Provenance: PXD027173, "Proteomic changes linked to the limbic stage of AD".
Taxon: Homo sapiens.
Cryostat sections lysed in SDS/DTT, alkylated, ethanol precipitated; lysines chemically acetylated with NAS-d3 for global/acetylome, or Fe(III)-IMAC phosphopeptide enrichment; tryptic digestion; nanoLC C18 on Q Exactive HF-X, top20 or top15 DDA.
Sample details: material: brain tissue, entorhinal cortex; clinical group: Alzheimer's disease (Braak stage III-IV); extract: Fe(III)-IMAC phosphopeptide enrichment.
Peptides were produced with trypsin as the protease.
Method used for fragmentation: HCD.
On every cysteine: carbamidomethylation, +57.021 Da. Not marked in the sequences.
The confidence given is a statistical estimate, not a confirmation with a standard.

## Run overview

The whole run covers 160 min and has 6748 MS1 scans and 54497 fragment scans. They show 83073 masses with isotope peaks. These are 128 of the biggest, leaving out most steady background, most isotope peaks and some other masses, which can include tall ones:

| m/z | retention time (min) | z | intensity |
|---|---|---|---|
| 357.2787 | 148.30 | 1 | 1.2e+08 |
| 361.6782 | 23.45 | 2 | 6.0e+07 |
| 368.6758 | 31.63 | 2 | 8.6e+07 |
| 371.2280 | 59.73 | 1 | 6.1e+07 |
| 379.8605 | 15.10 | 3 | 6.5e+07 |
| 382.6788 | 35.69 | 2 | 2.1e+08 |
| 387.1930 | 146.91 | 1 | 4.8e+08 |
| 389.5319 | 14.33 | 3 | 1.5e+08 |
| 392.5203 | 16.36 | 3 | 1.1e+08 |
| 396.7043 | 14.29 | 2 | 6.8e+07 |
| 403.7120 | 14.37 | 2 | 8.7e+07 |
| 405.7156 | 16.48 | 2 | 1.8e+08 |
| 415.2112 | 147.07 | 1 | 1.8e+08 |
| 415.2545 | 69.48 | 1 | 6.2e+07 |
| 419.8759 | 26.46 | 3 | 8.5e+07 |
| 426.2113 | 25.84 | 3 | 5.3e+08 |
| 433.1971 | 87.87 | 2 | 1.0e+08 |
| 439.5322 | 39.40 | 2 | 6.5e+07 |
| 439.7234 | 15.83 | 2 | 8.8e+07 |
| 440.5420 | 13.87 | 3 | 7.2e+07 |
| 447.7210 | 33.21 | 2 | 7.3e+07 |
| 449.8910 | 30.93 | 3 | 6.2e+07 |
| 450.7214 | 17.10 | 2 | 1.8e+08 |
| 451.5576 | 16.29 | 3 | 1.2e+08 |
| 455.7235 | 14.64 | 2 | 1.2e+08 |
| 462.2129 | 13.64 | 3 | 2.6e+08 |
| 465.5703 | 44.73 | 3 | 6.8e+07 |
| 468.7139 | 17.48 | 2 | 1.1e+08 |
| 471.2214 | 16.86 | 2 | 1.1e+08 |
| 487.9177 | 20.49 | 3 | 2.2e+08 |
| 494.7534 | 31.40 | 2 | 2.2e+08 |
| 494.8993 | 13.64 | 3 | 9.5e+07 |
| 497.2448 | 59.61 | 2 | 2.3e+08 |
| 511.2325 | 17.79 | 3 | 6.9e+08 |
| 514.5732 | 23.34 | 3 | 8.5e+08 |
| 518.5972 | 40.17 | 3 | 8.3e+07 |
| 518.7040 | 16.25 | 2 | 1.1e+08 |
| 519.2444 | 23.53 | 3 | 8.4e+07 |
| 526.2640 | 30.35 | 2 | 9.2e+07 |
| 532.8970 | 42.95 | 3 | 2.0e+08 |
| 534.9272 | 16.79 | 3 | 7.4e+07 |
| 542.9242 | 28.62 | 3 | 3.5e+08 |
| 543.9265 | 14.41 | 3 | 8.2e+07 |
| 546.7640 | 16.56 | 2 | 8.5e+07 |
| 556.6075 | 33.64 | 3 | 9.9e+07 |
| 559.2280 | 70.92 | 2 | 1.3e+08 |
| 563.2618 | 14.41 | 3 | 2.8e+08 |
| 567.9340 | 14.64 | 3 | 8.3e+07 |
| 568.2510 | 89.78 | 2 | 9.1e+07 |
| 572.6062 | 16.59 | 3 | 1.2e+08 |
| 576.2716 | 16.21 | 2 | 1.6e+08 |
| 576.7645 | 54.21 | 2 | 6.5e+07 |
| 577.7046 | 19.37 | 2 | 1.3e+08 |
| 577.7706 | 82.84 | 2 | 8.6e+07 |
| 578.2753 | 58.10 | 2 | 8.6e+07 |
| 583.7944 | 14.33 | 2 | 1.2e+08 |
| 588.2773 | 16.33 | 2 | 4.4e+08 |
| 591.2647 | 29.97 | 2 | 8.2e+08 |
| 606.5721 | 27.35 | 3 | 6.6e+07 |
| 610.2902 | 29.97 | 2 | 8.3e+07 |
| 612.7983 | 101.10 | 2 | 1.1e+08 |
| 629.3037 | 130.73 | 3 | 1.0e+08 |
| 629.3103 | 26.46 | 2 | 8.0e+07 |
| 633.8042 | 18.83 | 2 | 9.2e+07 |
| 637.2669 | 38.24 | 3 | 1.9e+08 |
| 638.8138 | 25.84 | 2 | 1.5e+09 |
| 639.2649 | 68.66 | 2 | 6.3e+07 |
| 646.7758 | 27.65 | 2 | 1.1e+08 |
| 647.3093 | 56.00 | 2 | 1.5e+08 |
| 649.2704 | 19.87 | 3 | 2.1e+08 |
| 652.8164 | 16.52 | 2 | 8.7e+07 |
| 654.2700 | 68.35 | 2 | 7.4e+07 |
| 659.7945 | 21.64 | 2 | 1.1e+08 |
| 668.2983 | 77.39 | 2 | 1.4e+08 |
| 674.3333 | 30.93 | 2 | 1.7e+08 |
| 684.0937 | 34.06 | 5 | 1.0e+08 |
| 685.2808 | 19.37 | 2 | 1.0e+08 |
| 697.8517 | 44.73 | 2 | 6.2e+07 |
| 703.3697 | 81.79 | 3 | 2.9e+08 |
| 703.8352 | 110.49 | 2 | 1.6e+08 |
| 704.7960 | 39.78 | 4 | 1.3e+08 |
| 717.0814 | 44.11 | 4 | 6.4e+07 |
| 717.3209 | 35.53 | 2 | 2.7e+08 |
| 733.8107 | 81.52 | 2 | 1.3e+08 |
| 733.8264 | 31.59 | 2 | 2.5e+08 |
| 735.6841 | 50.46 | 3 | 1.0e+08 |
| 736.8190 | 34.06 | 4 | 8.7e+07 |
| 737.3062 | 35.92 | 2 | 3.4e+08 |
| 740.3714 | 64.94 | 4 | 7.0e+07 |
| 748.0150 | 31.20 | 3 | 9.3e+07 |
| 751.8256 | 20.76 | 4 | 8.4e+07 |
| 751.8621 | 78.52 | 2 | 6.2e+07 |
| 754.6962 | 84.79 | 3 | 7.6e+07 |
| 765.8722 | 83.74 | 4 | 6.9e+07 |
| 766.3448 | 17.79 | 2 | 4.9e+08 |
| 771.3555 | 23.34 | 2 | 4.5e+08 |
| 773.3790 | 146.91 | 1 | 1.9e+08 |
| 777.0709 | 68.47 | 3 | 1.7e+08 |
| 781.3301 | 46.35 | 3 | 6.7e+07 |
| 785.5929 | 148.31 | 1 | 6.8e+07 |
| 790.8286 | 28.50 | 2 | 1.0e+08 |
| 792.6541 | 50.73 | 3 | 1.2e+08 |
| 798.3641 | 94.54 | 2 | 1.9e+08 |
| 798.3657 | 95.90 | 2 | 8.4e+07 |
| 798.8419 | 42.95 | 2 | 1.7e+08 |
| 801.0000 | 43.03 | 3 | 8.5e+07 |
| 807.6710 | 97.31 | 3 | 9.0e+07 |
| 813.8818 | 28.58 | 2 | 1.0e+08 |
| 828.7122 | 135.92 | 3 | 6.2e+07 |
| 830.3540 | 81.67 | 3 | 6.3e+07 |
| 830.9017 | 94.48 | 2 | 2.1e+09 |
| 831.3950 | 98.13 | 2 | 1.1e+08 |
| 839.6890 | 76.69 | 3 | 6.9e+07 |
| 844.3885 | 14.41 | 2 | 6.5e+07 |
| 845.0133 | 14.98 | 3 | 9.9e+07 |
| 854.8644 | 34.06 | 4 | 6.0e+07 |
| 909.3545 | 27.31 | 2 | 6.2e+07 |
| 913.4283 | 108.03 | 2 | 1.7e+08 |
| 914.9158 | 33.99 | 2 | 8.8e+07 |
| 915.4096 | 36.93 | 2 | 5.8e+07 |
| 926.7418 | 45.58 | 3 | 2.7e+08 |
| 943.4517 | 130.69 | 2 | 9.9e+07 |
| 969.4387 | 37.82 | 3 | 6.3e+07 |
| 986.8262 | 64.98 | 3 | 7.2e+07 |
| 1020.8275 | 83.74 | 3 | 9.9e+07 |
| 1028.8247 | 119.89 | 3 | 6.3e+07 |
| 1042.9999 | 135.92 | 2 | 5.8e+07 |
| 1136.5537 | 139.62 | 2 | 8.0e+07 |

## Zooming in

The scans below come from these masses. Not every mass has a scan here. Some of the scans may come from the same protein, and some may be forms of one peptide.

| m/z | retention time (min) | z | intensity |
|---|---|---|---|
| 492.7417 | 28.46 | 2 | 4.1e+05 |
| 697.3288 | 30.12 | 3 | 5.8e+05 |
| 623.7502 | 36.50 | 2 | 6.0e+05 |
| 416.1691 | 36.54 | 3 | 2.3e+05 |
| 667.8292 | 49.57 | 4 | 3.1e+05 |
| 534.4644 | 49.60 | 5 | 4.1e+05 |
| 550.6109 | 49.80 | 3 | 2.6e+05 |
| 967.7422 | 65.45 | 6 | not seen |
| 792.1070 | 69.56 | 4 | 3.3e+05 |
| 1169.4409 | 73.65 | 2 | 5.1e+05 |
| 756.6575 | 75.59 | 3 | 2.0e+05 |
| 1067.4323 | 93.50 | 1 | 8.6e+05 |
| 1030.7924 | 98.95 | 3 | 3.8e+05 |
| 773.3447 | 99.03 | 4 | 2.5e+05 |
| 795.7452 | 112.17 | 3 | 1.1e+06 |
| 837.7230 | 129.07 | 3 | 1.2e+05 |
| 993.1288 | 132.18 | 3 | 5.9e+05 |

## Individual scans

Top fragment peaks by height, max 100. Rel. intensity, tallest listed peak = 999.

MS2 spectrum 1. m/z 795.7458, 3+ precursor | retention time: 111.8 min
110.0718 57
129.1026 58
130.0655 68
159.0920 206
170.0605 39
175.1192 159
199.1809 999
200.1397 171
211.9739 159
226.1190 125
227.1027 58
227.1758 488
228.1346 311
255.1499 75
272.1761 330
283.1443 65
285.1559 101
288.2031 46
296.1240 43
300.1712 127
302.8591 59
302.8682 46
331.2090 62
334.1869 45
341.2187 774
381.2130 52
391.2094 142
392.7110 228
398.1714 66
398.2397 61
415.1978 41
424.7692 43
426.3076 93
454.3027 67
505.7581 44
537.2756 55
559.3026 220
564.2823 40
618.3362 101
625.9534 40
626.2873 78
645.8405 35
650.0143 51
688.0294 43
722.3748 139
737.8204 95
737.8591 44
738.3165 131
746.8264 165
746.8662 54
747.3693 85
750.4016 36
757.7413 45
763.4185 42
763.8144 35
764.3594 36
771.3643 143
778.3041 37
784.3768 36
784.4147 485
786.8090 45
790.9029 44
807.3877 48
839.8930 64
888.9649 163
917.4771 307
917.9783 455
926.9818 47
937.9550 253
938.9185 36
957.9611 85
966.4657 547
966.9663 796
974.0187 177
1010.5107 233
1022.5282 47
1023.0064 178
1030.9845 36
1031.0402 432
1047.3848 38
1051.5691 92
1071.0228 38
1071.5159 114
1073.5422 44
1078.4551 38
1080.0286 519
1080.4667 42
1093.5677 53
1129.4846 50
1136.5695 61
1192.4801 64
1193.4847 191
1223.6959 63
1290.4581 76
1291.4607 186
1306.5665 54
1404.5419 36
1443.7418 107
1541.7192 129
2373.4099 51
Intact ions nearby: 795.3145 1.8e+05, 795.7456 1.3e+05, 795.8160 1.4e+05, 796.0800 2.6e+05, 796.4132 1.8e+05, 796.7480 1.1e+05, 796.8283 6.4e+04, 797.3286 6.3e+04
Suggested sequence: IINLGPVHPGPLS[+79.9663]PEPQPMGVR
Match confidence: secure, 99%
Protein: Type 1 phosphatidylinositol 4,5-bisphosphate 4-phosphatase (PIP4P1, Q86T03)
Peak annotations: 199.1809 (a2) | 966.9663 (y18(2+) M+1) | 341.2187 (b3) | 966.4657 (y18(2+)) | 1080.0286 (y20(2+)) | 227.1758 (b2) | 784.4147 (y7) | 917.9783 (y18-H3PO4(2+) M+1) | 1031.0402 (y20-H3PO4(2+)) | 228.1346 (int. IN) | 917.4771 (y18-H3PO4(2+)) | 937.9550 (y17(2+)) | 1010.5107 (y9) | 392.7110 (y7(2+)) | 559.3026 (y5) | 1023.0064 (y19(2+)) | 974.0187 (y19-H3PO4(2+)) | 200.1397 (int. IN-CO) | 888.9649 (y17-H3PO4(2+)) | 175.1192 (y1) | 771.3643 (y14(2+)) | 391.2094 (int. GPVH) | 722.3748 (y14-H3PO4(2+)) | 1541.7192 (y14) | 226.1190 (int. PQ) | 1071.5159 (y20-NH3(2+)) | 1443.7418 (y14-H3PO4) | 285.1559 (int. NLG) | 426.3076 (a4) | 454.3027 (b4) | 839.8930 (y15(2+)) | 331.2090 (y3) | 1136.5695 (y21(2+)) | 398.2397 (int. INLG) | 227.1027 (int. PE) | 110.0718 (H immonium) | 334.1869 (int. PVH) | 790.9029 (y15-H3PO4(2+)) | 505.7581 (y9(2+)) | 1071.0228 (y20-H2O(2+))

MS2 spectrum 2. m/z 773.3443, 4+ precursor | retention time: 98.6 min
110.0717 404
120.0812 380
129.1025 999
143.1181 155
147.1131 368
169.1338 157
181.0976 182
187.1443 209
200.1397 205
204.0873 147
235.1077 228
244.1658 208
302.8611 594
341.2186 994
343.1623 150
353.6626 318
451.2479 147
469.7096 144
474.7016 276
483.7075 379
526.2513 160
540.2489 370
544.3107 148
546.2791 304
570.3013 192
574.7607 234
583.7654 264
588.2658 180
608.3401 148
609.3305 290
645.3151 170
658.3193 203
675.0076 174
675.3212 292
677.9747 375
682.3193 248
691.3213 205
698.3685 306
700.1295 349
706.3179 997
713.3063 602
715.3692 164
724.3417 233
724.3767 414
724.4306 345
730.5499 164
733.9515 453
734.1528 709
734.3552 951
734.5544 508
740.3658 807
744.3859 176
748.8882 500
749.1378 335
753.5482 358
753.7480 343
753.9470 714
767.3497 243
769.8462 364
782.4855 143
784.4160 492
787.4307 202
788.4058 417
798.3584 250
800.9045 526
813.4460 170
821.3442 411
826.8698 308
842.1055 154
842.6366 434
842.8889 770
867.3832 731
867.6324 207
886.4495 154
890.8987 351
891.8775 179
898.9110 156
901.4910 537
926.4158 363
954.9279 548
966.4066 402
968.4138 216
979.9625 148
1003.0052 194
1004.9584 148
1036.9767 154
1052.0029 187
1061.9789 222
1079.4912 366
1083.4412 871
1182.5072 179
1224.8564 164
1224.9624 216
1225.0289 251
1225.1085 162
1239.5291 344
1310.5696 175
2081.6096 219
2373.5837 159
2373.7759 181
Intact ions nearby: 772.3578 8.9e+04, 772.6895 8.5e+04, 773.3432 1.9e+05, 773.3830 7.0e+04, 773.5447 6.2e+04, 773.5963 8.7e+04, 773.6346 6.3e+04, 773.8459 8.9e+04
Suggested sequence: GSHHPDYTALSSGDLGGQAGVDFDPST[+79.9663]PPK
Match confidence: favoured, 70%
Alternative assignments: GSHHPDYTALSSGDLGGQAGVDFDPS[+79.9663]TPPK (outside chance, 25%)
The peaks do not settle the modification site.
Protein: Leucine zipper putative tumor suppressor 1 (LZTS1, Q9Y250)
Peak annotations (best match): 129.1025 (y1-H2O) | 706.3179 (y6) | 341.2186 (y3) | 1083.4412 (y9) | 713.3063 (b14(2+)) | 954.9279 (b20(2+)) | 821.3442 (y7) | 110.0717 (H immonium) | 966.4066 (b9) | 120.0812 (F immonium) | 483.7075 (b9(2+)) | 540.2489 (b10(2+)) | 147.1131 (y1) | 1079.4912 (b10) | 769.8462 (b15(2+)) | 926.4158 (b19(2+)) | 890.8987 (b18(2+)) | 1239.5291 (y11) | 353.6626 (y6(2+)) | 826.8698 (b17(2+)) | 474.7016 (b9-H2O(2+)) | 583.7654 (b11(2+)) | 798.3584 (b16(2+)) | 574.7607 (b11-H2O(2+)) | 1061.9789 (b22(2+)) | 968.4138 (y8) | 244.1658 (y2) | 1182.5072 (y10) | 1310.5696 (b13) | 343.1623 (int. GDLG) | 608.3401 (y6-H3PO4)

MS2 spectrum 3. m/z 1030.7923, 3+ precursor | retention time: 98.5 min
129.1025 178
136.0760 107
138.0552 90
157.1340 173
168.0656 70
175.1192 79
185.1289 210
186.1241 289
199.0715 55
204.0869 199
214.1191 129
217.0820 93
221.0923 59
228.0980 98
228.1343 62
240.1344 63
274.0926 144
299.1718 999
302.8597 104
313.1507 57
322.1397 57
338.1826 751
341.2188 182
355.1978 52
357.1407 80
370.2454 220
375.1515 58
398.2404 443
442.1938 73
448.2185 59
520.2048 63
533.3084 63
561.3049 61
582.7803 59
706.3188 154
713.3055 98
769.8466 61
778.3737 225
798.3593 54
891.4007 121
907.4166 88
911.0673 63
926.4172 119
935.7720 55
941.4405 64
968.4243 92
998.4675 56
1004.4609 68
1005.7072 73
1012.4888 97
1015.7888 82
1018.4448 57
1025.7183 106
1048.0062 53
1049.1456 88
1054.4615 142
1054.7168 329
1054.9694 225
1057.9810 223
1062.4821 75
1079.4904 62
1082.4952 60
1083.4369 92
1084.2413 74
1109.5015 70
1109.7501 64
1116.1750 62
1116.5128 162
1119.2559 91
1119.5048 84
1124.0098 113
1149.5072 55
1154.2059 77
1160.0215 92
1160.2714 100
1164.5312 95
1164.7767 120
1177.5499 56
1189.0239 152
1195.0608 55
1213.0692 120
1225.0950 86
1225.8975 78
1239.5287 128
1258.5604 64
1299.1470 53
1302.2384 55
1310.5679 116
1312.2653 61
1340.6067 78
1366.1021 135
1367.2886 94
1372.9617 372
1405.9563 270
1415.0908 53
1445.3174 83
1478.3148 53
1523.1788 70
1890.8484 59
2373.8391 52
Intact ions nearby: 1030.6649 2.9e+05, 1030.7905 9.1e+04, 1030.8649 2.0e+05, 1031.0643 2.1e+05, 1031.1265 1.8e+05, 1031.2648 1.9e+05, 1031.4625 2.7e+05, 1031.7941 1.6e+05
Suggested sequence: GSHHPDYTALSSGDLGGQAGVDFDPST[+79.9663]PPK
Match confidence: uncertain, 60%
Alternative assignments: GSHHPDYTALSSGDLGGQAGVDFDPS[+79.9663]TPPK (outside chance, 30%)
The peaks do not settle the modification site.
Protein: Leucine zipper putative tumor suppressor 1 (LZTS1, Q9Y250)
Peak annotations (best match): 1054.9694 (y21-NH3(2+) M+1) | 341.2188 (y3) | 129.1025 (y1-H2O) | 706.3188 (y6) | 1054.4615 (y21-NH3(2+)) | 1239.5287 (y11) | 926.4172 (b19(2+)) | 1310.5679 (b13) | 136.0760 (Y immonium) | 713.3055 (b14(2+)) | 1083.4369 (y9) | 1004.4609 (b21(2+)) | 1079.4904 (b10) | 769.8466 (b15(2+)) | 1890.8484 (b20-H2O) | 798.3593 (b16(2+)) | 1415.0908 (b28-H2O(2+))

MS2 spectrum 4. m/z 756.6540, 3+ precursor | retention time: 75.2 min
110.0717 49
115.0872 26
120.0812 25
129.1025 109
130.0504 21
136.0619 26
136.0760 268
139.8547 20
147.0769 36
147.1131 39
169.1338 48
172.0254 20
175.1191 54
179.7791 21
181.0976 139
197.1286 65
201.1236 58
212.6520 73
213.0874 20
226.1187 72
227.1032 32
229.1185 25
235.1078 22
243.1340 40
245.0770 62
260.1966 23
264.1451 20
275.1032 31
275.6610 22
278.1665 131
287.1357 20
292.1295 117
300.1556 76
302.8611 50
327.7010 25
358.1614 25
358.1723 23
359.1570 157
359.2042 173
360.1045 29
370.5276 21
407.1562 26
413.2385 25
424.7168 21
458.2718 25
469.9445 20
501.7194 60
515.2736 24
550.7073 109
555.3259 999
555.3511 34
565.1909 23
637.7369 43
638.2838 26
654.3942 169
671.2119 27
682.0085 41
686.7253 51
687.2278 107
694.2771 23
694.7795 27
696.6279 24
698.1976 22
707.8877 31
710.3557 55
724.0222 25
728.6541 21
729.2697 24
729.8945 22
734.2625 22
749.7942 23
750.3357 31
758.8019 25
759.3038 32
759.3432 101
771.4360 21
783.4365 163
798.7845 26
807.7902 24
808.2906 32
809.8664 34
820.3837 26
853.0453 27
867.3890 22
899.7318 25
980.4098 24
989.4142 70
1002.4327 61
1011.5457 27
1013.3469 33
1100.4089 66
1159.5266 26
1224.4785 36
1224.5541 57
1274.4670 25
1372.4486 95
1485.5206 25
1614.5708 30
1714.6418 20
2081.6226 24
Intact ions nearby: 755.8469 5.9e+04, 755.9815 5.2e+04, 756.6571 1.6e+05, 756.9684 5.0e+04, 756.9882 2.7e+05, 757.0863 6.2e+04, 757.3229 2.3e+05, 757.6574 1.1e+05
Suggested sequence: AKGDSES[+79.9663]EEDEDLEVPVPSR
Match confidence: uncertain, 55%
Alternative assignments: AKGDS[+79.9663]ESEEDEDLEVPVPSR (outside chance, 35%)
The peaks do not settle the modification site.
Protein: cAMP-dependent protein kinase type II-alpha regulatory subunit (PRKAR2A, P13861)
Peak annotations (best match): 555.3259 (y5) | 359.2042 (y3) | 654.3942 (y6) | 783.4365 (y7) | 278.1665 (y5(2+)) | 1372.4486 (b12) | 175.1191 (y1) | 686.7253 (b12(2+)) | 637.7369 (b12-H3PO4(2+)) | 1013.3469 (b9) | 759.3038 (b14-H3PO4(2+) M+1) | 808.2906 (b14(2+) M+1) | 1614.5708 (b14) | 360.1045 (int. DED) | 694.7795 (b13-H3PO4(2+) M+1) | 1011.5457 (y9) | 798.7845 (b14-H2O(2+)) | 458.2718 (y4) | 358.1614 (int. EDL) | 1274.4670 (b12-H3PO4) | 1485.5206 (b13) | 327.7010 (y6(2+)) | 758.8019 (b14-H3PO4(2+)) | 807.7902 (b14(2+)) | 694.2771 (b13-H3PO4(2+)) | 734.2625 (b13-H2O(2+))

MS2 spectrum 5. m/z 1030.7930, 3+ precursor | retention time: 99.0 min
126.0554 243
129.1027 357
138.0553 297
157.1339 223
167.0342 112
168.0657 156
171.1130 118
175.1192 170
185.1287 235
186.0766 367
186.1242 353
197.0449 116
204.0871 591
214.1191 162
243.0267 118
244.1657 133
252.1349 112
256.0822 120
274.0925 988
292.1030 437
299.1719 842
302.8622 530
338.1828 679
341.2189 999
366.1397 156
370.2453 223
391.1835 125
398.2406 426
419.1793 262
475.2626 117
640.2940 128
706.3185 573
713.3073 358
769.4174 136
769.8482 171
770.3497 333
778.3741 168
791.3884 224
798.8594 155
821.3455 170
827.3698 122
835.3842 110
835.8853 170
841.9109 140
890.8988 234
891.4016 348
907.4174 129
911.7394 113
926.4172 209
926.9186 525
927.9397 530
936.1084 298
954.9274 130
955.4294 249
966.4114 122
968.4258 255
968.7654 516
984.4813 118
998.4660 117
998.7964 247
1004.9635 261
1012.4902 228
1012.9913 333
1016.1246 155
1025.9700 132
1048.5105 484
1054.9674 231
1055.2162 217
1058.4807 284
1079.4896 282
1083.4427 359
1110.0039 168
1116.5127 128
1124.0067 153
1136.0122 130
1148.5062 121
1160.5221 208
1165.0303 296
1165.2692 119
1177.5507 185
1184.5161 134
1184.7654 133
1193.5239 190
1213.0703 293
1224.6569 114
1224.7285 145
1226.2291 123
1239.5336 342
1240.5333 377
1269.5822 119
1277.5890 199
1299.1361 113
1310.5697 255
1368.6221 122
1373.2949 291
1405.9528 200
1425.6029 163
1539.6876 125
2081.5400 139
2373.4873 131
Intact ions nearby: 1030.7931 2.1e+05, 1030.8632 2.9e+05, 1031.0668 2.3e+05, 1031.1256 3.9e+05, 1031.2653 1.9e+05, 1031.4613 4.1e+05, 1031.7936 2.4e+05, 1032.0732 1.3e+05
Suggested sequence: GSHHPDYTALSSGDLGGQAGVDFDPST[+79.9663]PPK
Match confidence: favoured, 70%
Alternative assignments: GSHHPDYTALSSGDLGGQAGVDFDPS[+79.9663]TPPK (outside chance, 30%)
The peaks do not settle the modification site.
Protein: Leucine zipper putative tumor suppressor 1 (LZTS1, Q9Y250)
Peak annotations (best match): 341.2189 (y3) | 706.3185 (y6) | 1240.5333 (y11 M+1) | 1083.4427 (y9) | 713.3073 (b14(2+)) | 129.1027 (y1-H2O) | 891.4016 (b18(2+) M+1) | 1239.5336 (y11) | 1079.4896 (b10) | 419.1793 (b4) | 1310.5697 (b13) | 955.4294 (b20(2+) M+1) | 890.8988 (b18(2+)) | 926.4172 (b19(2+)) | 769.8482 (b15(2+)) | 821.3455 (y7) | 1425.6029 (b14) | 841.9109 (y17-H3PO4(2+)) | 1184.5161 (b24-NH3(2+)) | 244.1657 (y2) | 954.9274 (b20(2+)) | 391.1835 (a4) | 966.4114 (b9) | 1148.5062 (b11-H2O) | 171.1130 (y3(2+))

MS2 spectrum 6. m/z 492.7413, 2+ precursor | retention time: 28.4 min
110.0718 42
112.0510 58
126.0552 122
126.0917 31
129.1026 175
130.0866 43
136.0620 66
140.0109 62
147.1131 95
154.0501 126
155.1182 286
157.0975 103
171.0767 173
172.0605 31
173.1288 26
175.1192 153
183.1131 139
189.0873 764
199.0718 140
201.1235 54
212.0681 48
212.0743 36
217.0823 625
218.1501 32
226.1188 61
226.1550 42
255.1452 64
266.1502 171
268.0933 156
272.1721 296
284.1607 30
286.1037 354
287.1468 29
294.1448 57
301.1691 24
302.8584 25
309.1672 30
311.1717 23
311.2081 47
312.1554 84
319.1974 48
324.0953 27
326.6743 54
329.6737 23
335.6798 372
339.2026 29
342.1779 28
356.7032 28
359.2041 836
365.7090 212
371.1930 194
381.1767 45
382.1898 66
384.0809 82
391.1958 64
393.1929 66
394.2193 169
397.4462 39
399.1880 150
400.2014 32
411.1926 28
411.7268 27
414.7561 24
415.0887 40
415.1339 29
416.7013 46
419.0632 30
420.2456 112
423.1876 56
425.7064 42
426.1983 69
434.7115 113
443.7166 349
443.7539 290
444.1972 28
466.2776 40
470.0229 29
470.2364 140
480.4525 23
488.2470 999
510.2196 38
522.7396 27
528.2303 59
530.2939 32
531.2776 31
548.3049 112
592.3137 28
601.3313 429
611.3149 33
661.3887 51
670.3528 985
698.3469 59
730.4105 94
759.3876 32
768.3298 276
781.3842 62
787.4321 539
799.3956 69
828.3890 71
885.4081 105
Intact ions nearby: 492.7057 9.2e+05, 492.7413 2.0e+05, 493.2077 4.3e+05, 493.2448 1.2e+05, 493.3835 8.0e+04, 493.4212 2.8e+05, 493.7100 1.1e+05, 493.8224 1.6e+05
Suggested sequence: VGS[+79.9663]LQTTAK
Match confidence: secure, 99%
Protein: Leucine-rich repeat-containing protein 7 (LRRC7, Q96NW7)
Peak annotations: 787.4321 (y8-H3PO4) | 443.7539 (parent-H3PO4(2+)) | 365.7090 (y7-H3PO4(2+)) | 129.1026 (a2) | 394.2193 (y8-H3PO4(2+)) | 548.3049 (y5) | 420.2456 (y4) | 885.4081 (y8) | 157.0975 (b2) | 147.1131 (y1) | 730.4105 (y7-H3PO4) | 828.3890 (y7) | 226.1188 (b3-H3PO4) | 201.1235 (y2-NH3) | 661.3887 (y6) | 319.1974 (y3) | 130.0866 (y1-NH3) | 218.1501 (y2) | 530.2939 (y5-H2O) | 531.2776 (y5-NH3) | 339.2026 (b4-H3PO4) | 324.0953 (b3)

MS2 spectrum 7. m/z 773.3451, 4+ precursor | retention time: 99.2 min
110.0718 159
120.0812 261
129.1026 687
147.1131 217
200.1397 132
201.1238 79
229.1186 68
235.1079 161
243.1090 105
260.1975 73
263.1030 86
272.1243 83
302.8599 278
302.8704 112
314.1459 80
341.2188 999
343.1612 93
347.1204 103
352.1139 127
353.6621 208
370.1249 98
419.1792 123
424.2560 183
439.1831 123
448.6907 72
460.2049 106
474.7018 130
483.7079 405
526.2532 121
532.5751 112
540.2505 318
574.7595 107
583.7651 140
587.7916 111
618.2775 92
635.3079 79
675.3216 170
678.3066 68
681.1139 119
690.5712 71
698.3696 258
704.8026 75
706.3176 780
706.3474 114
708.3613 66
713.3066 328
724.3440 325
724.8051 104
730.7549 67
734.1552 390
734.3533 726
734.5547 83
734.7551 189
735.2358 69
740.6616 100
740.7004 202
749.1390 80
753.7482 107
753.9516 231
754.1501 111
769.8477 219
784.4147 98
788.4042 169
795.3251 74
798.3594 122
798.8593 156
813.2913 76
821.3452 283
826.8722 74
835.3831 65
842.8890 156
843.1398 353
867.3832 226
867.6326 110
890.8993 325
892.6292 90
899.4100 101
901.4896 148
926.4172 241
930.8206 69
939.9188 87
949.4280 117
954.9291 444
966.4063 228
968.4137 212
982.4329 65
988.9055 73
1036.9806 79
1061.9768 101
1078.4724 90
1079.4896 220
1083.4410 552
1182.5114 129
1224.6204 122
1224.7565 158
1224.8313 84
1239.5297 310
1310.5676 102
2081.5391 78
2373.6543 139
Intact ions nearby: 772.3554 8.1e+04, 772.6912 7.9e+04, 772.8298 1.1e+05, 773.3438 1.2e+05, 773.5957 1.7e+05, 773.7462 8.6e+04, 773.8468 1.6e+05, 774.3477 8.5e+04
Suggested sequence: GSHHPDYTALSSGDLGGQAGVDFDPST[+79.9663]PPK
Match confidence: probable, 90%
Alternative assignments: GSHHPDYTALSSGDLGGQAGVDFDPS[+79.9663]TPPK (outside chance, 5%)
The peaks do not settle the modification site.
Protein: Leucine zipper putative tumor suppressor 1 (LZTS1, Q9Y250)
Peak annotations (best match): 341.2188 (y3) | 706.3176 (y6) | 129.1026 (y1-H2O) | 1083.4410 (y9) | 954.9291 (b20(2+)) | 483.7079 (b9(2+)) | 713.3066 (b14(2+)) | 890.8993 (b18(2+)) | 540.2505 (b10(2+)) | 1239.5297 (y11) | 821.3452 (y7) | 120.0812 (F immonium) | 926.4172 (b19(2+)) | 966.4063 (b9) | 1079.4896 (b10) | 769.8477 (b15(2+)) | 147.1131 (y1) | 968.4137 (y8) | 353.6621 (y6(2+)) | 424.2560 (y4-H3PO4) | 235.1079 (int. DF-CO) | 110.0718 (H immonium) | 798.8593 (b16(2+) M+1) | 583.7651 (b11(2+)) | 474.7018 (b9-H2O(2+)) | 1182.5114 (y10) | 439.1831 (b8-H2O(2+)) | 419.1792 (b4) | 798.3594 (b16(2+)) | 532.5751 (b16(3+)) | 574.7595 (b11-H2O(2+)) | 243.1090 (int. GGQ) | 347.1204 (int. SSGD) | 1310.5676 (b13) | 1061.9768 (b22(2+)) | 343.1612 (int. GDLG) | 618.2775 (b12-H2O(2+)) | 263.1030 (int. DF) | 272.1243 (int. GVD) | 314.1459 (int. GGQA) | 201.1238 (int. LS) | 826.8722 (b17(2+)) | 229.1186 (int. DL)

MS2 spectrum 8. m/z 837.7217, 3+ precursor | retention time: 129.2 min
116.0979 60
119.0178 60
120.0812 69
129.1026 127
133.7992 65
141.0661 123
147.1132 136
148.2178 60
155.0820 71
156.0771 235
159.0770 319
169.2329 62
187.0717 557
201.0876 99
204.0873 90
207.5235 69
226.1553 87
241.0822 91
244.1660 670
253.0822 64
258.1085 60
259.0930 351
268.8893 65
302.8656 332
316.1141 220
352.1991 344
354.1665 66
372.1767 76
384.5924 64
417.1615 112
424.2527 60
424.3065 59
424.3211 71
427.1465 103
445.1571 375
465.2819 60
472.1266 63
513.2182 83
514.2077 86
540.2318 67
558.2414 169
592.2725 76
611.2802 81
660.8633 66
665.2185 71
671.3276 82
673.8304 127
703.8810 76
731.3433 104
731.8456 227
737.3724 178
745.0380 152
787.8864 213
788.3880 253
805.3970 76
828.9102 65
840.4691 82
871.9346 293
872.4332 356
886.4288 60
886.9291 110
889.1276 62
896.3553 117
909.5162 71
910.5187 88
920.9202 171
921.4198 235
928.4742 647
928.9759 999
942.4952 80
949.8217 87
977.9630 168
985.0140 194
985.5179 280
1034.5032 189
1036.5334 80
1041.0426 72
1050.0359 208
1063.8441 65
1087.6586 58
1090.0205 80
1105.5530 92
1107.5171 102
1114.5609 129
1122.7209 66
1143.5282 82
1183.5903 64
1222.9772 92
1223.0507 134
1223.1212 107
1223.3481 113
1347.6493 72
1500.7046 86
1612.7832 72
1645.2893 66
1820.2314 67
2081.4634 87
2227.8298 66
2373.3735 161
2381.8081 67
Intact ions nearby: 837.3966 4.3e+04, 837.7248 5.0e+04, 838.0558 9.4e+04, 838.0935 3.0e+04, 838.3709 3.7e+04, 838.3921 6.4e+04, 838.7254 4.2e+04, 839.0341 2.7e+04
Suggested sequence: GEEEIIS[+79.9663]VLDYSHCSLQQVPK
Match confidence: secure, 99%
Protein: Leucine-rich repeat-containing protein 7 (LRRC7, Q96NW7)
Peak annotations: 928.9759 (y16-H3PO4(2+) M+1) | 244.1660 (y2) | 928.4742 (y16-H3PO4(2+)) | 187.0717 (b2) | 445.1571 (b4) | 872.4332 (y15-H3PO4(2+) M+1) | 159.0770 (a2) | 871.9346 (y15-H3PO4(2+)) | 985.5179 (y17-H3PO4(2+) M+1) | 788.3880 (y13(2+) M+1) | 921.4198 (y15(2+) M+1) | 316.1141 (b3) | 787.8864 (y13(2+)) | 985.0140 (y17-H3PO4(2+)) | 920.9202 (y15(2+)) | 558.2414 (b5) | 147.1132 (y1) | 129.1026 (y1-H2O) | 673.8304 (y11(2+)) | 417.1615 (a4) | 731.3433 (y12(2+)) | 427.1465 (b4-H2O) | 226.1553 (y2-H2O) | 671.3276 (b6) | 1090.0205 (y18-NH3(2+)) | 372.1767 (int. EEI) | 540.2318 (b5-H2O) | 354.1665 (int. EEI-H2O) | 828.9102 (y14-NH3(2+)) | 1183.5903 (y10)

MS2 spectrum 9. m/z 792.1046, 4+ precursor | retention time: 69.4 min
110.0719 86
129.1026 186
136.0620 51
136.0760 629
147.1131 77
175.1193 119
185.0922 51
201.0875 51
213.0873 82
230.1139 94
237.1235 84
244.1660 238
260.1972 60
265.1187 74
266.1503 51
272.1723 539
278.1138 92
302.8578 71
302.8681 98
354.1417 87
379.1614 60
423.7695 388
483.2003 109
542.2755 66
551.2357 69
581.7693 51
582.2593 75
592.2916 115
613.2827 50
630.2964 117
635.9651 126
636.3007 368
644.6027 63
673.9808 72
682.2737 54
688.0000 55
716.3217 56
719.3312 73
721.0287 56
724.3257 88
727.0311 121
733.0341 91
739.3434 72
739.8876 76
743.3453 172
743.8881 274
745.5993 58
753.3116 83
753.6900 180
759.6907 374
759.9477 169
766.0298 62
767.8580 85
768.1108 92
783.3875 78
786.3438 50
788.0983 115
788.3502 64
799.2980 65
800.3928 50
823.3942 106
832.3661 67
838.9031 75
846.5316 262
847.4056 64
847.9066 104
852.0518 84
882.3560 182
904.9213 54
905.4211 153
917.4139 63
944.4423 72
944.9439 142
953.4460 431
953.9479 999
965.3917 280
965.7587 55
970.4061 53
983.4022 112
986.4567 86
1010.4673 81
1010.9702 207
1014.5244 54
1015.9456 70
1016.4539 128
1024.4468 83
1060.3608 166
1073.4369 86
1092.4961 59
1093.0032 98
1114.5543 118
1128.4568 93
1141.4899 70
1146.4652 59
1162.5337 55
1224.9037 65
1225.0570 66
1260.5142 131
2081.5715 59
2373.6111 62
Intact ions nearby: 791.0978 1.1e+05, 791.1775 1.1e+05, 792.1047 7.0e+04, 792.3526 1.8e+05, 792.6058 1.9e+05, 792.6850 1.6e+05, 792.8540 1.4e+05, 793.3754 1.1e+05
Suggested sequence: RVS[+79.9663]VCAETYNPDEEEEDTDPRVIHPK
Match confidence: probable, 90%
Protein: cAMP-dependent protein kinase type II-alpha regulatory subunit (PRKAR2A, P13861)
Peak annotations: 136.0760 (Y immonium) | 953.4460 (y16(2+)) | 423.7695 (y7(2+)) | 965.3917 (b8-H2O) | 846.5316 (y7) | 244.1660 (y2) | 129.1026 (y1-H2O) | 882.3560 (b7) | 944.9439 (y16-H2O(2+) M+1) | 1260.5142 (b10) | 635.9651 (y16(3+)) | 630.2964 (b11-H3PO4(2+)) | 983.4022 (b8) | 483.2003 (b8-H2O(2+)) | 847.9066 (y14(2+) M+1) | 1128.4568 (b9-H2O) | 110.0719 (H immonium) | 753.3116 (b6) | 1010.4673 (y17(2+)) | 147.1131 (y1) | 673.9808 (y17(3+)) | 944.4423 (y16-H2O(2+)) | 847.4056 (y14(2+)) | 379.1614 (int. TYN) | 1146.4652 (b9) | 1162.5337 (b10-H3PO4) | 904.9213 (y15(2+)) | 682.2737 (b5) | 581.7693 (b10-H3PO4(2+))

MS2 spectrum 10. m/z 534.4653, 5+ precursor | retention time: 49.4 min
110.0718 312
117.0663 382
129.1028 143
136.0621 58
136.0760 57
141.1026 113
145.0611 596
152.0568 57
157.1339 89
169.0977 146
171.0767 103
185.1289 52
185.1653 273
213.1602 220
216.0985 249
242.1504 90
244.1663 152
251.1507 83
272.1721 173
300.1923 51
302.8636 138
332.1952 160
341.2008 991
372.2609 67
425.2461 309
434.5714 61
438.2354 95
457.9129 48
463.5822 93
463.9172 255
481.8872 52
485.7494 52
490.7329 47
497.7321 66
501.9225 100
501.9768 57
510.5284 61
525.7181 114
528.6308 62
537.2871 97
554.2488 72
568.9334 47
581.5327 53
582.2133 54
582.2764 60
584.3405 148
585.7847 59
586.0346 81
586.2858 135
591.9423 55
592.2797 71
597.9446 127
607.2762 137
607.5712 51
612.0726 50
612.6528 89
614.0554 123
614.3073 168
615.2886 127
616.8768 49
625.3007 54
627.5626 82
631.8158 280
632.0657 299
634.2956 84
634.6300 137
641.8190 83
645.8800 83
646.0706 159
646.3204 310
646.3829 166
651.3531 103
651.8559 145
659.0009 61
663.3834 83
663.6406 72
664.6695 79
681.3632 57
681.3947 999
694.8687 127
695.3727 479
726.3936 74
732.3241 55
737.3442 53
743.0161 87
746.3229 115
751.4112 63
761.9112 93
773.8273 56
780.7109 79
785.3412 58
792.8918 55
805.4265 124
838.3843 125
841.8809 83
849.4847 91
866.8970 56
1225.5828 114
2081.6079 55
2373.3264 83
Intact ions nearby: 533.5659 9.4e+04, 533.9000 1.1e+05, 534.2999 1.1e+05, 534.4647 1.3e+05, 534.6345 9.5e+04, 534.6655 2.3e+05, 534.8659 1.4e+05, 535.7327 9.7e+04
Suggested sequence: SGAILHSS[+79.9663]PESASHQLHPAPPDKPK
Match confidence: favoured, 70%
Alternative assignments: SGAILHS[+79.9663]SPESASHQLHPAPPDKPK (outside chance, 30%)
The peaks do not settle the modification site.
Protein: Leucine zipper putative tumor suppressor 1 (LZTS1, Q9Y250)
Peak annotations (best match): 681.3947 (y6) | 341.2008 (y6(2+)) | 145.0611 (b2) | 117.0663 (a2) | 110.0718 (H immonium) | 425.2461 (y8(2+)) | 216.0985 (b3) | 332.1952 (y6-H2O(2+)) | 244.1663 (y2) | 584.3405 (y5) | 169.0977 (int. PA) | 129.1028 (y1-H2O) | 607.2762 (b17(3+)) | 805.4265 (y15(2+)) | 141.1026 (int. PA-CO) | 537.2871 (y15(3+)) | 438.2354 (int. PPDK) | 761.9112 (y14(2+)) | 849.4847 (y8) | 242.1504 (int. QL) | 157.1339 (int. AI-CO) | 612.6528 (y17(3+)) | 743.0161 (y20(3+)) | 663.3834 (y6-H2O) | 841.8809 (b16(2+)) | 251.1507 (int. LH) | 780.7109 (y21(3+)) | 726.3936 (y13(2+)) | 372.2609 (y3) | 785.3412 (b15(2+)) | 792.8918 (b16-H3PO4(2+)) | 185.1289 (int. AI)

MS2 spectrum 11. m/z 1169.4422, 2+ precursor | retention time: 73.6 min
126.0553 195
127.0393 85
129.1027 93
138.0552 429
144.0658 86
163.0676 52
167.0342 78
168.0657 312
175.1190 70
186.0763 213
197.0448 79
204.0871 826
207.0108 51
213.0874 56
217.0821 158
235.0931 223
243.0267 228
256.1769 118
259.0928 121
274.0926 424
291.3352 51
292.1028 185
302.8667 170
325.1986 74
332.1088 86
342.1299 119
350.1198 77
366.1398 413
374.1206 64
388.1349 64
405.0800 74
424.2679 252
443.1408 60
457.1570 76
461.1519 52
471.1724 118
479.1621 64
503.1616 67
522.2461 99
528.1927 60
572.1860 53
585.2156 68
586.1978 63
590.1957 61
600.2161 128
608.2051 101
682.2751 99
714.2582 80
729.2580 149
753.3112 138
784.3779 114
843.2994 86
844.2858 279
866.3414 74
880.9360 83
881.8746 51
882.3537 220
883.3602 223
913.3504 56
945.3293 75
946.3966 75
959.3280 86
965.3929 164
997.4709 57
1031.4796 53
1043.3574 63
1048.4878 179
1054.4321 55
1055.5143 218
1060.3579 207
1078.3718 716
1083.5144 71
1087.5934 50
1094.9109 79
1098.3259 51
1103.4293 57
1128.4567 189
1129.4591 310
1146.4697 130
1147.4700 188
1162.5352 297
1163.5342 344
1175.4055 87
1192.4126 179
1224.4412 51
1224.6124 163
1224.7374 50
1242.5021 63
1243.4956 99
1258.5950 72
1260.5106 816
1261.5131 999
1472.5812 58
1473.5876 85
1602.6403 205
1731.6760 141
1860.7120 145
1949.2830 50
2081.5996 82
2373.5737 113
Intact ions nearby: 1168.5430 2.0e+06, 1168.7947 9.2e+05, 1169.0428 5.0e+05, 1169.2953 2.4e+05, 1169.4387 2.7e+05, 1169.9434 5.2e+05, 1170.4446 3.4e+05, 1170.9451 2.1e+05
Compared with scan 9, this peptide measures about 827.52 Da lighter. Recurring here: scan 9's b5, b6, b7, b9 and b10.
Suggested sequence: RVS[+79.9663]VCAETYNPDEEEEDTD
Match confidence: secure, 99%
Protein: cAMP-dependent protein kinase type II-alpha regulatory subunit (PRKAR2A, P13861)
Peak annotations: 1261.5131 (b10 M+1) | 1260.5106 (b10) | 1078.3718 (y9) | 366.1398 (int. VS[+79.9663]V) | 1163.5342 (b10-H3PO4 M+1) | 1162.5352 (b10-H3PO4) | 424.2679 (b4-H3PO4) | 883.3602 (b7 M+1) | 235.0931 (y2) | 882.3537 (b7) | 1060.3579 (y9-H2O) | 1128.4567 (b9-H2O) | 1048.4878 (b9-H3PO4) | 1192.4126 (y10) | 965.3929 (b8-H2O) | 217.0821 (y2-H2O) | 729.2580 (int. PDEEEE) | 753.3112 (b6) | 1146.4697 (b9) | 600.2161 (int. PDEEE) | 342.1299 (int. PDE) | 256.1769 (b2) | 471.1724 (int. PDEE) | 784.3779 (b7-H3PO4) | 608.2051 (y5) | 682.2751 (b5) | 522.2461 (b4) | 332.1088 (y3-H2O) | 1473.5876 (b12 M+1) | 350.1198 (y3) | 325.1986 (b3-H3PO4) | 503.1616 (int. DEEE) | 388.1349 (int. EEE) | 479.1621 (y4) | 374.1206 (int. DEE) | 1242.5021 (b10-H2O) | 590.1957 (y5-H2O) | 1472.5812 (b12) | 461.1519 (y4-H2O)

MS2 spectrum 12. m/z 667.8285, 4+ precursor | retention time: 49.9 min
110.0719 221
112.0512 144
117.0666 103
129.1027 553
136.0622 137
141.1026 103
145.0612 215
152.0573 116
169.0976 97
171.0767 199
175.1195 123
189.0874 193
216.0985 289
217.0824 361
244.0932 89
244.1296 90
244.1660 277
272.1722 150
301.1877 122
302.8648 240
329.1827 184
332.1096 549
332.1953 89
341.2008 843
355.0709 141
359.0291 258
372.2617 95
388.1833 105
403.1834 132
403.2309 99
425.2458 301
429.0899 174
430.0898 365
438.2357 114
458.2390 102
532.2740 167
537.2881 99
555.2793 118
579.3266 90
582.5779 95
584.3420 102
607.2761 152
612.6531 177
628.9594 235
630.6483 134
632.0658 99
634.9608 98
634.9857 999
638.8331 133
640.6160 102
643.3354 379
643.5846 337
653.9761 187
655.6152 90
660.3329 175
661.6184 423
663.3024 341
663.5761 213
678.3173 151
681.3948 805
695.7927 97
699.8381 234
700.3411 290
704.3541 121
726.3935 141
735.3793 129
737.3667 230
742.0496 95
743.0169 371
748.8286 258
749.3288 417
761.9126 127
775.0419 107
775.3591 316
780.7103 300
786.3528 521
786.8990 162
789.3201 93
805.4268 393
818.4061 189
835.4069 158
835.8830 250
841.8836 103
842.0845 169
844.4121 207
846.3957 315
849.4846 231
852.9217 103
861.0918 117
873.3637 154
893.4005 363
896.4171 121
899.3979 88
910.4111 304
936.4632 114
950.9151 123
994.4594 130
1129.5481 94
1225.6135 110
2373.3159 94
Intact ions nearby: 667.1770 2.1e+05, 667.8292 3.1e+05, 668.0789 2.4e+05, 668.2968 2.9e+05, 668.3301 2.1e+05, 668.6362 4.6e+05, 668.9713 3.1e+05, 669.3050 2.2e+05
Suggested sequence: SGAILHSS[+79.9663]PESASHQLHPAPPDKPK
Match confidence: favoured, 75%
Alternative assignments: SGAILHS[+79.9663]SPESASHQLHPAPPDKPK (outside chance, 25%)
The peaks do not settle the modification site.
Protein: Leucine zipper putative tumor suppressor 1 (LZTS1, Q9Y250)
Peak annotations (best match): 341.2008 (y6(2+)) | 681.3948 (y6) | 129.1027 (y1-H2O) | 805.4268 (y15(2+)) | 643.3354 (parent-H3PO4(4+)) | 743.0169 (y20(3+)) | 663.3024 (b19(3+)) | 643.5846 (parent-H3PO4(4+) M+1) | 910.4111 (b17(2+)) | 425.2458 (y8(2+)) | 780.7103 (y21(3+)) | 216.0985 (b3) | 244.1660 (y2) | 849.4846 (y8) | 110.0719 (H immonium) | 145.0612 (b2) | 663.5761 (parent-NH3(4+)) | 818.4061 (y22(3+)) | 329.1827 (b4) | 612.6531 (y17(3+)) | 842.0845 (y23(3+)) | 607.2761 (b17(3+)) | 726.3935 (y13(2+)) | 994.4594 (b19(2+)) | 735.3793 (b8-H3PO4) | 761.9126 (y14(2+)) | 301.1877 (a4) | 861.0918 (y24(3+)) | 438.2357 (int. PPDK) | 117.0666 (a2) | 841.8836 (b16(2+)) | 584.3420 (y5) | 537.2881 (y15(3+)) | 372.2617 (y3) | 579.3266 (b6) | 332.1953 (y6-H2O(2+))

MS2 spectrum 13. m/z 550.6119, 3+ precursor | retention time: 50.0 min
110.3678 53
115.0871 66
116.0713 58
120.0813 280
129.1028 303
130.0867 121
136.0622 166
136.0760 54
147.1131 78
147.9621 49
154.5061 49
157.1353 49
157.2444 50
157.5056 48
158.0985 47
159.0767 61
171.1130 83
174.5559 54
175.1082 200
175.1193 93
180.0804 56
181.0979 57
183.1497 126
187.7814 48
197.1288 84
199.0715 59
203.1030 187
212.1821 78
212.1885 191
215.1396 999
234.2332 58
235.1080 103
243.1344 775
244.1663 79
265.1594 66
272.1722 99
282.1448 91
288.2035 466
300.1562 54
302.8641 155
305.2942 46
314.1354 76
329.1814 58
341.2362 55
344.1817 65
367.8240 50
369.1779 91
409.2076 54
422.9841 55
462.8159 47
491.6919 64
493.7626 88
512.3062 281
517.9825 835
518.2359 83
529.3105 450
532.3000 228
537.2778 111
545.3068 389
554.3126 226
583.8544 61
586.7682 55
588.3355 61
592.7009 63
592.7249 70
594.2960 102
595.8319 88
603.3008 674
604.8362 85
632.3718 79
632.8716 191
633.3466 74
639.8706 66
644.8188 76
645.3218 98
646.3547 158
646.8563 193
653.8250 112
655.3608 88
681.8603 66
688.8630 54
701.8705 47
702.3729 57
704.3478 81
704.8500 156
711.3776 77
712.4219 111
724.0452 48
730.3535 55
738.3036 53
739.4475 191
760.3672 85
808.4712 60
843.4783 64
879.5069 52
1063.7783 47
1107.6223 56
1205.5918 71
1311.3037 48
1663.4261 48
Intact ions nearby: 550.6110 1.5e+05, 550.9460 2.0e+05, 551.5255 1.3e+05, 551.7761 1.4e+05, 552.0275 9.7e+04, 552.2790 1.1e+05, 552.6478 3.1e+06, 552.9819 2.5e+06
Suggested sequence: LETTPTTS[+79.9663]PLPERK
Match confidence: probable, 90%
Alternative assignments: LETTPT[+79.9663]TSPLPERK (outside chance, 5%)
The peaks do not settle the modification site.
Protein: Leucine-rich repeat-containing protein 7 (LRRC7, Q96NW7)
Peak annotations (best match): 215.1396 (a2) | 243.1344 (b2) | 603.3008 (y10(2+)) | 529.3105 (y4) | 129.1028 (y1-H2O) | 554.3126 (y10-H3PO4(2+)) | 739.4475 (y6) | 130.0867 (y1-NH3) | 653.8250 (y11(2+)) | 594.2960 (y10-H2O(2+)) | 645.3218 (y11-H2O(2+) M+1) | 282.1448 (int. TTP-H2O) | 655.3608 (y12-H3PO4(2+)) | 604.8362 (y11-H3PO4(2+)) | 704.3478 (y12(2+)) | 147.1131 (y1) | 644.8188 (y11-H2O(2+)) | 1205.5918 (y10) | 265.1594 (y4(2+)) | 344.1817 (b3) | 808.4712 (y7-H3PO4) | 1107.6223 (y10-H3PO4) | 300.1562 (int. TTP)

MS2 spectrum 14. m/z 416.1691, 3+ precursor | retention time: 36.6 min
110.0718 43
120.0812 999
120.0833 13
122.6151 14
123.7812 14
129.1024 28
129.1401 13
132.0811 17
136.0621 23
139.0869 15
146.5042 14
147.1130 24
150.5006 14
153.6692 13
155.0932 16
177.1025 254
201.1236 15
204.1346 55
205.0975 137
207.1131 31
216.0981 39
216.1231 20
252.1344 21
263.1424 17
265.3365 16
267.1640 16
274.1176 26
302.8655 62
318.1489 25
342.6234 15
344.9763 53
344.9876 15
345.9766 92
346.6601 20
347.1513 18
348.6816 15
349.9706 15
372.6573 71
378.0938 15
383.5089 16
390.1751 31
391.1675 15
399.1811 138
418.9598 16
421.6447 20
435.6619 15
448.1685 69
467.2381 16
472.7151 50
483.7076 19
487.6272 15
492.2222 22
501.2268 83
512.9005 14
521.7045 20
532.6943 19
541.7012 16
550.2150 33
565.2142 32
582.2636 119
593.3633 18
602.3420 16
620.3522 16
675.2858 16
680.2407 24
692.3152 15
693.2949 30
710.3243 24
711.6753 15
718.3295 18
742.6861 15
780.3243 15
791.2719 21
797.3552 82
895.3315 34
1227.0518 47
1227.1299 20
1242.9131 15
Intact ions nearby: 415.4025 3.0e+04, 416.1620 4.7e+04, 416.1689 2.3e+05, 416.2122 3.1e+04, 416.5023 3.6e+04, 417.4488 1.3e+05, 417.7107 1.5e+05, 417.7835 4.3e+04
Suggested sequence: FGFSQDS[+79.9663]GHGK
Match confidence: secure, 99%
Protein: Leucine zipper putative tumor suppressor 1 (LZTS1, Q9Y250)
Peak annotations: 120.0812 (F immonium) | 177.1025 (a2) | 399.1811 (y8-H3PO4(2+)) | 205.0975 (b2) | 582.2636 (y6-H3PO4) | 501.2268 (y10-H3PO4(2+)) | 797.3552 (y8-H3PO4) | 448.1685 (y8(2+)) | 204.1346 (y2) | 472.7151 (y9-H3PO4(2+)) | 110.0718 (H immonium) | 216.0981 (int. SQ) | 895.3315 (y8) | 550.2150 (y10(2+)) | 565.2142 (y5) | 129.1024 (y1-H2O) | 147.1130 (y1) | 710.3243 (y7-H3PO4) | 680.2407 (y6) | 791.2719 (y7-NH3) | 521.7045 (y9(2+)) | 383.5089 (parent-H3PO4(3+)) | 467.2381 (y5-H3PO4) | 541.7012 (y10-NH3(2+))

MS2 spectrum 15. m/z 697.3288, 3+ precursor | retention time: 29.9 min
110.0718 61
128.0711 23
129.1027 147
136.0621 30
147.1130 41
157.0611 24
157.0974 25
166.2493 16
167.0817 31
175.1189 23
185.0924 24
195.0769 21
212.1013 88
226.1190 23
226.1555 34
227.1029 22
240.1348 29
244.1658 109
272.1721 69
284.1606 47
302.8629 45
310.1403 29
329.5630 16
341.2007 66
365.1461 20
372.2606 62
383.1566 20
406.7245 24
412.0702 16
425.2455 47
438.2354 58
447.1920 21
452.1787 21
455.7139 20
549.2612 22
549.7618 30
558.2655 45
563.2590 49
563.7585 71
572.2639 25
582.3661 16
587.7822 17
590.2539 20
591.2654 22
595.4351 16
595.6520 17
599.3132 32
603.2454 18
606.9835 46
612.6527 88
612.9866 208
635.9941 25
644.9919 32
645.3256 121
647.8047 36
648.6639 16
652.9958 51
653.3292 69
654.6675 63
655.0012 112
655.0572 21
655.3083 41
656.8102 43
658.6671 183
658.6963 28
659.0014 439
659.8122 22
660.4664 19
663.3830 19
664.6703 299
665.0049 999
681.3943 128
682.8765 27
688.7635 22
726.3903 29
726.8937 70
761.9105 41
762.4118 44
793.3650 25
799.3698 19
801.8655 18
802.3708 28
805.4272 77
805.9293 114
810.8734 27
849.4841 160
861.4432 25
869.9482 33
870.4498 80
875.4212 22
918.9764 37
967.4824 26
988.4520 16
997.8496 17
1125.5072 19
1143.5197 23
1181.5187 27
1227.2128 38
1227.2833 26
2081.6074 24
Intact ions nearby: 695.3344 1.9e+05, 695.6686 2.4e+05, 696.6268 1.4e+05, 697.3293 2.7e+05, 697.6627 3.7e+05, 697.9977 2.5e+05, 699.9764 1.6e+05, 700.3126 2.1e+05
Suggested sequence: SS[+79.9663]PESASHQLHPAPPDKPK
Match confidence: favoured, 75%
Alternative assignments: S[+79.9663]SPESASHQLHPAPPDKPK (outside chance, 20%)
The peaks do not settle the modification site.
Protein: Leucine zipper putative tumor suppressor 1 (LZTS1, Q9Y250)
Peak annotations (best match): 664.6703 (parent-H3PO4(3+)) | 849.4841 (y8) | 129.1027 (y1-H2O) | 681.3943 (y6) | 805.9293 (y15(2+) M+1) | 244.1658 (y2) | 612.6527 (y17(3+)) | 805.4272 (y15(2+)) | 341.2007 (y6(2+)) | 372.2606 (y3) | 110.0718 (H immonium) | 438.2354 (int. PPDK) | 425.2455 (y8(2+)) | 284.1606 (y5-NH3(2+)) | 762.4118 (y14(2+) M+1) | 761.9105 (y14(2+)) | 147.1130 (y1) | 226.1555 (y2-H2O) | 869.9482 (y16(2+)) | 726.3903 (y13(2+)) | 310.1403 (int. PPD) | 682.8765 (y12(2+)) | 810.8734 (b16-H3PO4(2+)) | 861.4432 (y16-NH3(2+)) | 572.2639 (b11-H3PO4(2+)) | 157.0611 (b2-H3PO4) | 1143.5197 (b11-H3PO4) | 447.1920 (b9-H3PO4(2+)) | 383.1566 (b4-H3PO4) | 663.3830 (y6-H2O)

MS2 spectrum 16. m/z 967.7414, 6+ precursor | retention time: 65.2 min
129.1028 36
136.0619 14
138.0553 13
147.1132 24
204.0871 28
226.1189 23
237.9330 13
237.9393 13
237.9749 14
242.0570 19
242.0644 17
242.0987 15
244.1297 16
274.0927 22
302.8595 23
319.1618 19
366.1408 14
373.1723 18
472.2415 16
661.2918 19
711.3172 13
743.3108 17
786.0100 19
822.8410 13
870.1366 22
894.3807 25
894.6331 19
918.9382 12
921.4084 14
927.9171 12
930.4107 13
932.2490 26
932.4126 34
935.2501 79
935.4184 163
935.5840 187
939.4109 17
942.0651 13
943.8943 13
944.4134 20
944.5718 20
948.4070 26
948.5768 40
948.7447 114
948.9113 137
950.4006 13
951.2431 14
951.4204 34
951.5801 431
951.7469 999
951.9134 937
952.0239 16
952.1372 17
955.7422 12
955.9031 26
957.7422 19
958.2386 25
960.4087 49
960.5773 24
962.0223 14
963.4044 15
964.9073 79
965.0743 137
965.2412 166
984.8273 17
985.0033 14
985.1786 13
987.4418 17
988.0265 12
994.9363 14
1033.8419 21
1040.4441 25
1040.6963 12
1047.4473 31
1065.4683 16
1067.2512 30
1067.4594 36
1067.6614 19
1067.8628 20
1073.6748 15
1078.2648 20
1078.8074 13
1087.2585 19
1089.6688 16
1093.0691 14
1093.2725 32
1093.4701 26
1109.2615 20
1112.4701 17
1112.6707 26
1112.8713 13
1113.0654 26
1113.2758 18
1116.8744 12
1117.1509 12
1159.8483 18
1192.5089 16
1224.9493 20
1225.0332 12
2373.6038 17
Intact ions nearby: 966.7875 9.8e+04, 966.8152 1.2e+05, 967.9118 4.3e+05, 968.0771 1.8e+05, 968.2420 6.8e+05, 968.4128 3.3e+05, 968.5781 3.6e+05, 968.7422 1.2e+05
Suggested sequence: no reliable match

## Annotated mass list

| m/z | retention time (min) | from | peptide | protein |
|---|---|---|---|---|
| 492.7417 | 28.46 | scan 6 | VGS[+79.9663]LQTTAK | LRRC7 |
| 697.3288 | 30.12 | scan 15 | SS[+79.9663]PESASHQLHPAPPDKPK (site uncertain) | LZTS1 |
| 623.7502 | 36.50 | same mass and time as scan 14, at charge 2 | FGFSQDS[+79.9663]GHGK | LZTS1 |
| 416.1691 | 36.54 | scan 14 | FGFSQDS[+79.9663]GHGK | LZTS1 |
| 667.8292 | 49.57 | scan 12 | SGAILHSS[+79.9663]PESASHQLHPAPPDKPK (site uncertain) | LZTS1 |
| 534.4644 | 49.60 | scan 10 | SGAILHSS[+79.9663]PESASHQLHPAPPDKPK (site uncertain) | LZTS1 |
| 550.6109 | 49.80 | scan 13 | LETTPTTS[+79.9663]PLPERK (site uncertain) | LRRC7 |
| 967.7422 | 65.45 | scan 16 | not assigned | - |
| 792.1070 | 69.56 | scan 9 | RVS[+79.9663]VCAETYNPDEEEEDTDPRVIHPK | PRKAR2A |
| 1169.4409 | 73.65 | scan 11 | RVS[+79.9663]VCAETYNPDEEEEDTD | PRKAR2A |
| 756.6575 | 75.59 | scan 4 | AKGDSES[+79.9663]EEDEDLEVPVPSR (site uncertain) | PRKAR2A |
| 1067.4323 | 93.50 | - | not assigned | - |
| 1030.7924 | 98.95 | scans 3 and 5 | GSHHPDYTALSSGDLGGQAGVDFDPST[+79.9663]PPK (site uncertain) | LZTS1 |
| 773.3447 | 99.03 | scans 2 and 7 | GSHHPDYTALSSGDLGGQAGVDFDPST[+79.9663]PPK (site uncertain) | LZTS1 |
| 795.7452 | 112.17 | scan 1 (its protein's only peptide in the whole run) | IINLGPVHPGPLS[+79.9663]PEPQPMGVR | PIP4P1 (rests on one peptide) |
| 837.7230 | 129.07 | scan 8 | GEEEIIS[+79.9663]VLDYSHCSLQQVPK | LRRC7 |
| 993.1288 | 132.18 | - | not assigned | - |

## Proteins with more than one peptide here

- Scans 2, 3, 5, 7, 10, 12, 14 and 15: 4 peptides of Leucine zipper putative tumor suppressor 1 (LZTS1, Q9Y250). These scans cover residues 44-54, 76-105 and 134-158 of its 596 residues.
- Scans 4, 9 and 11: 3 peptides of cAMP-dependent protein kinase type II-alpha regulatory subunit (PRKAR2A, P13861). These scans cover residues 74-93 and 97-122 of its 404 residues.
- Scans 6, 8 and 13: 3 peptides of Leucine-rich repeat-containing protein 7 (LRRC7, Q96NW7). These scans cover residues 19-39, 706-714 and 862-875 of its 1537 residues.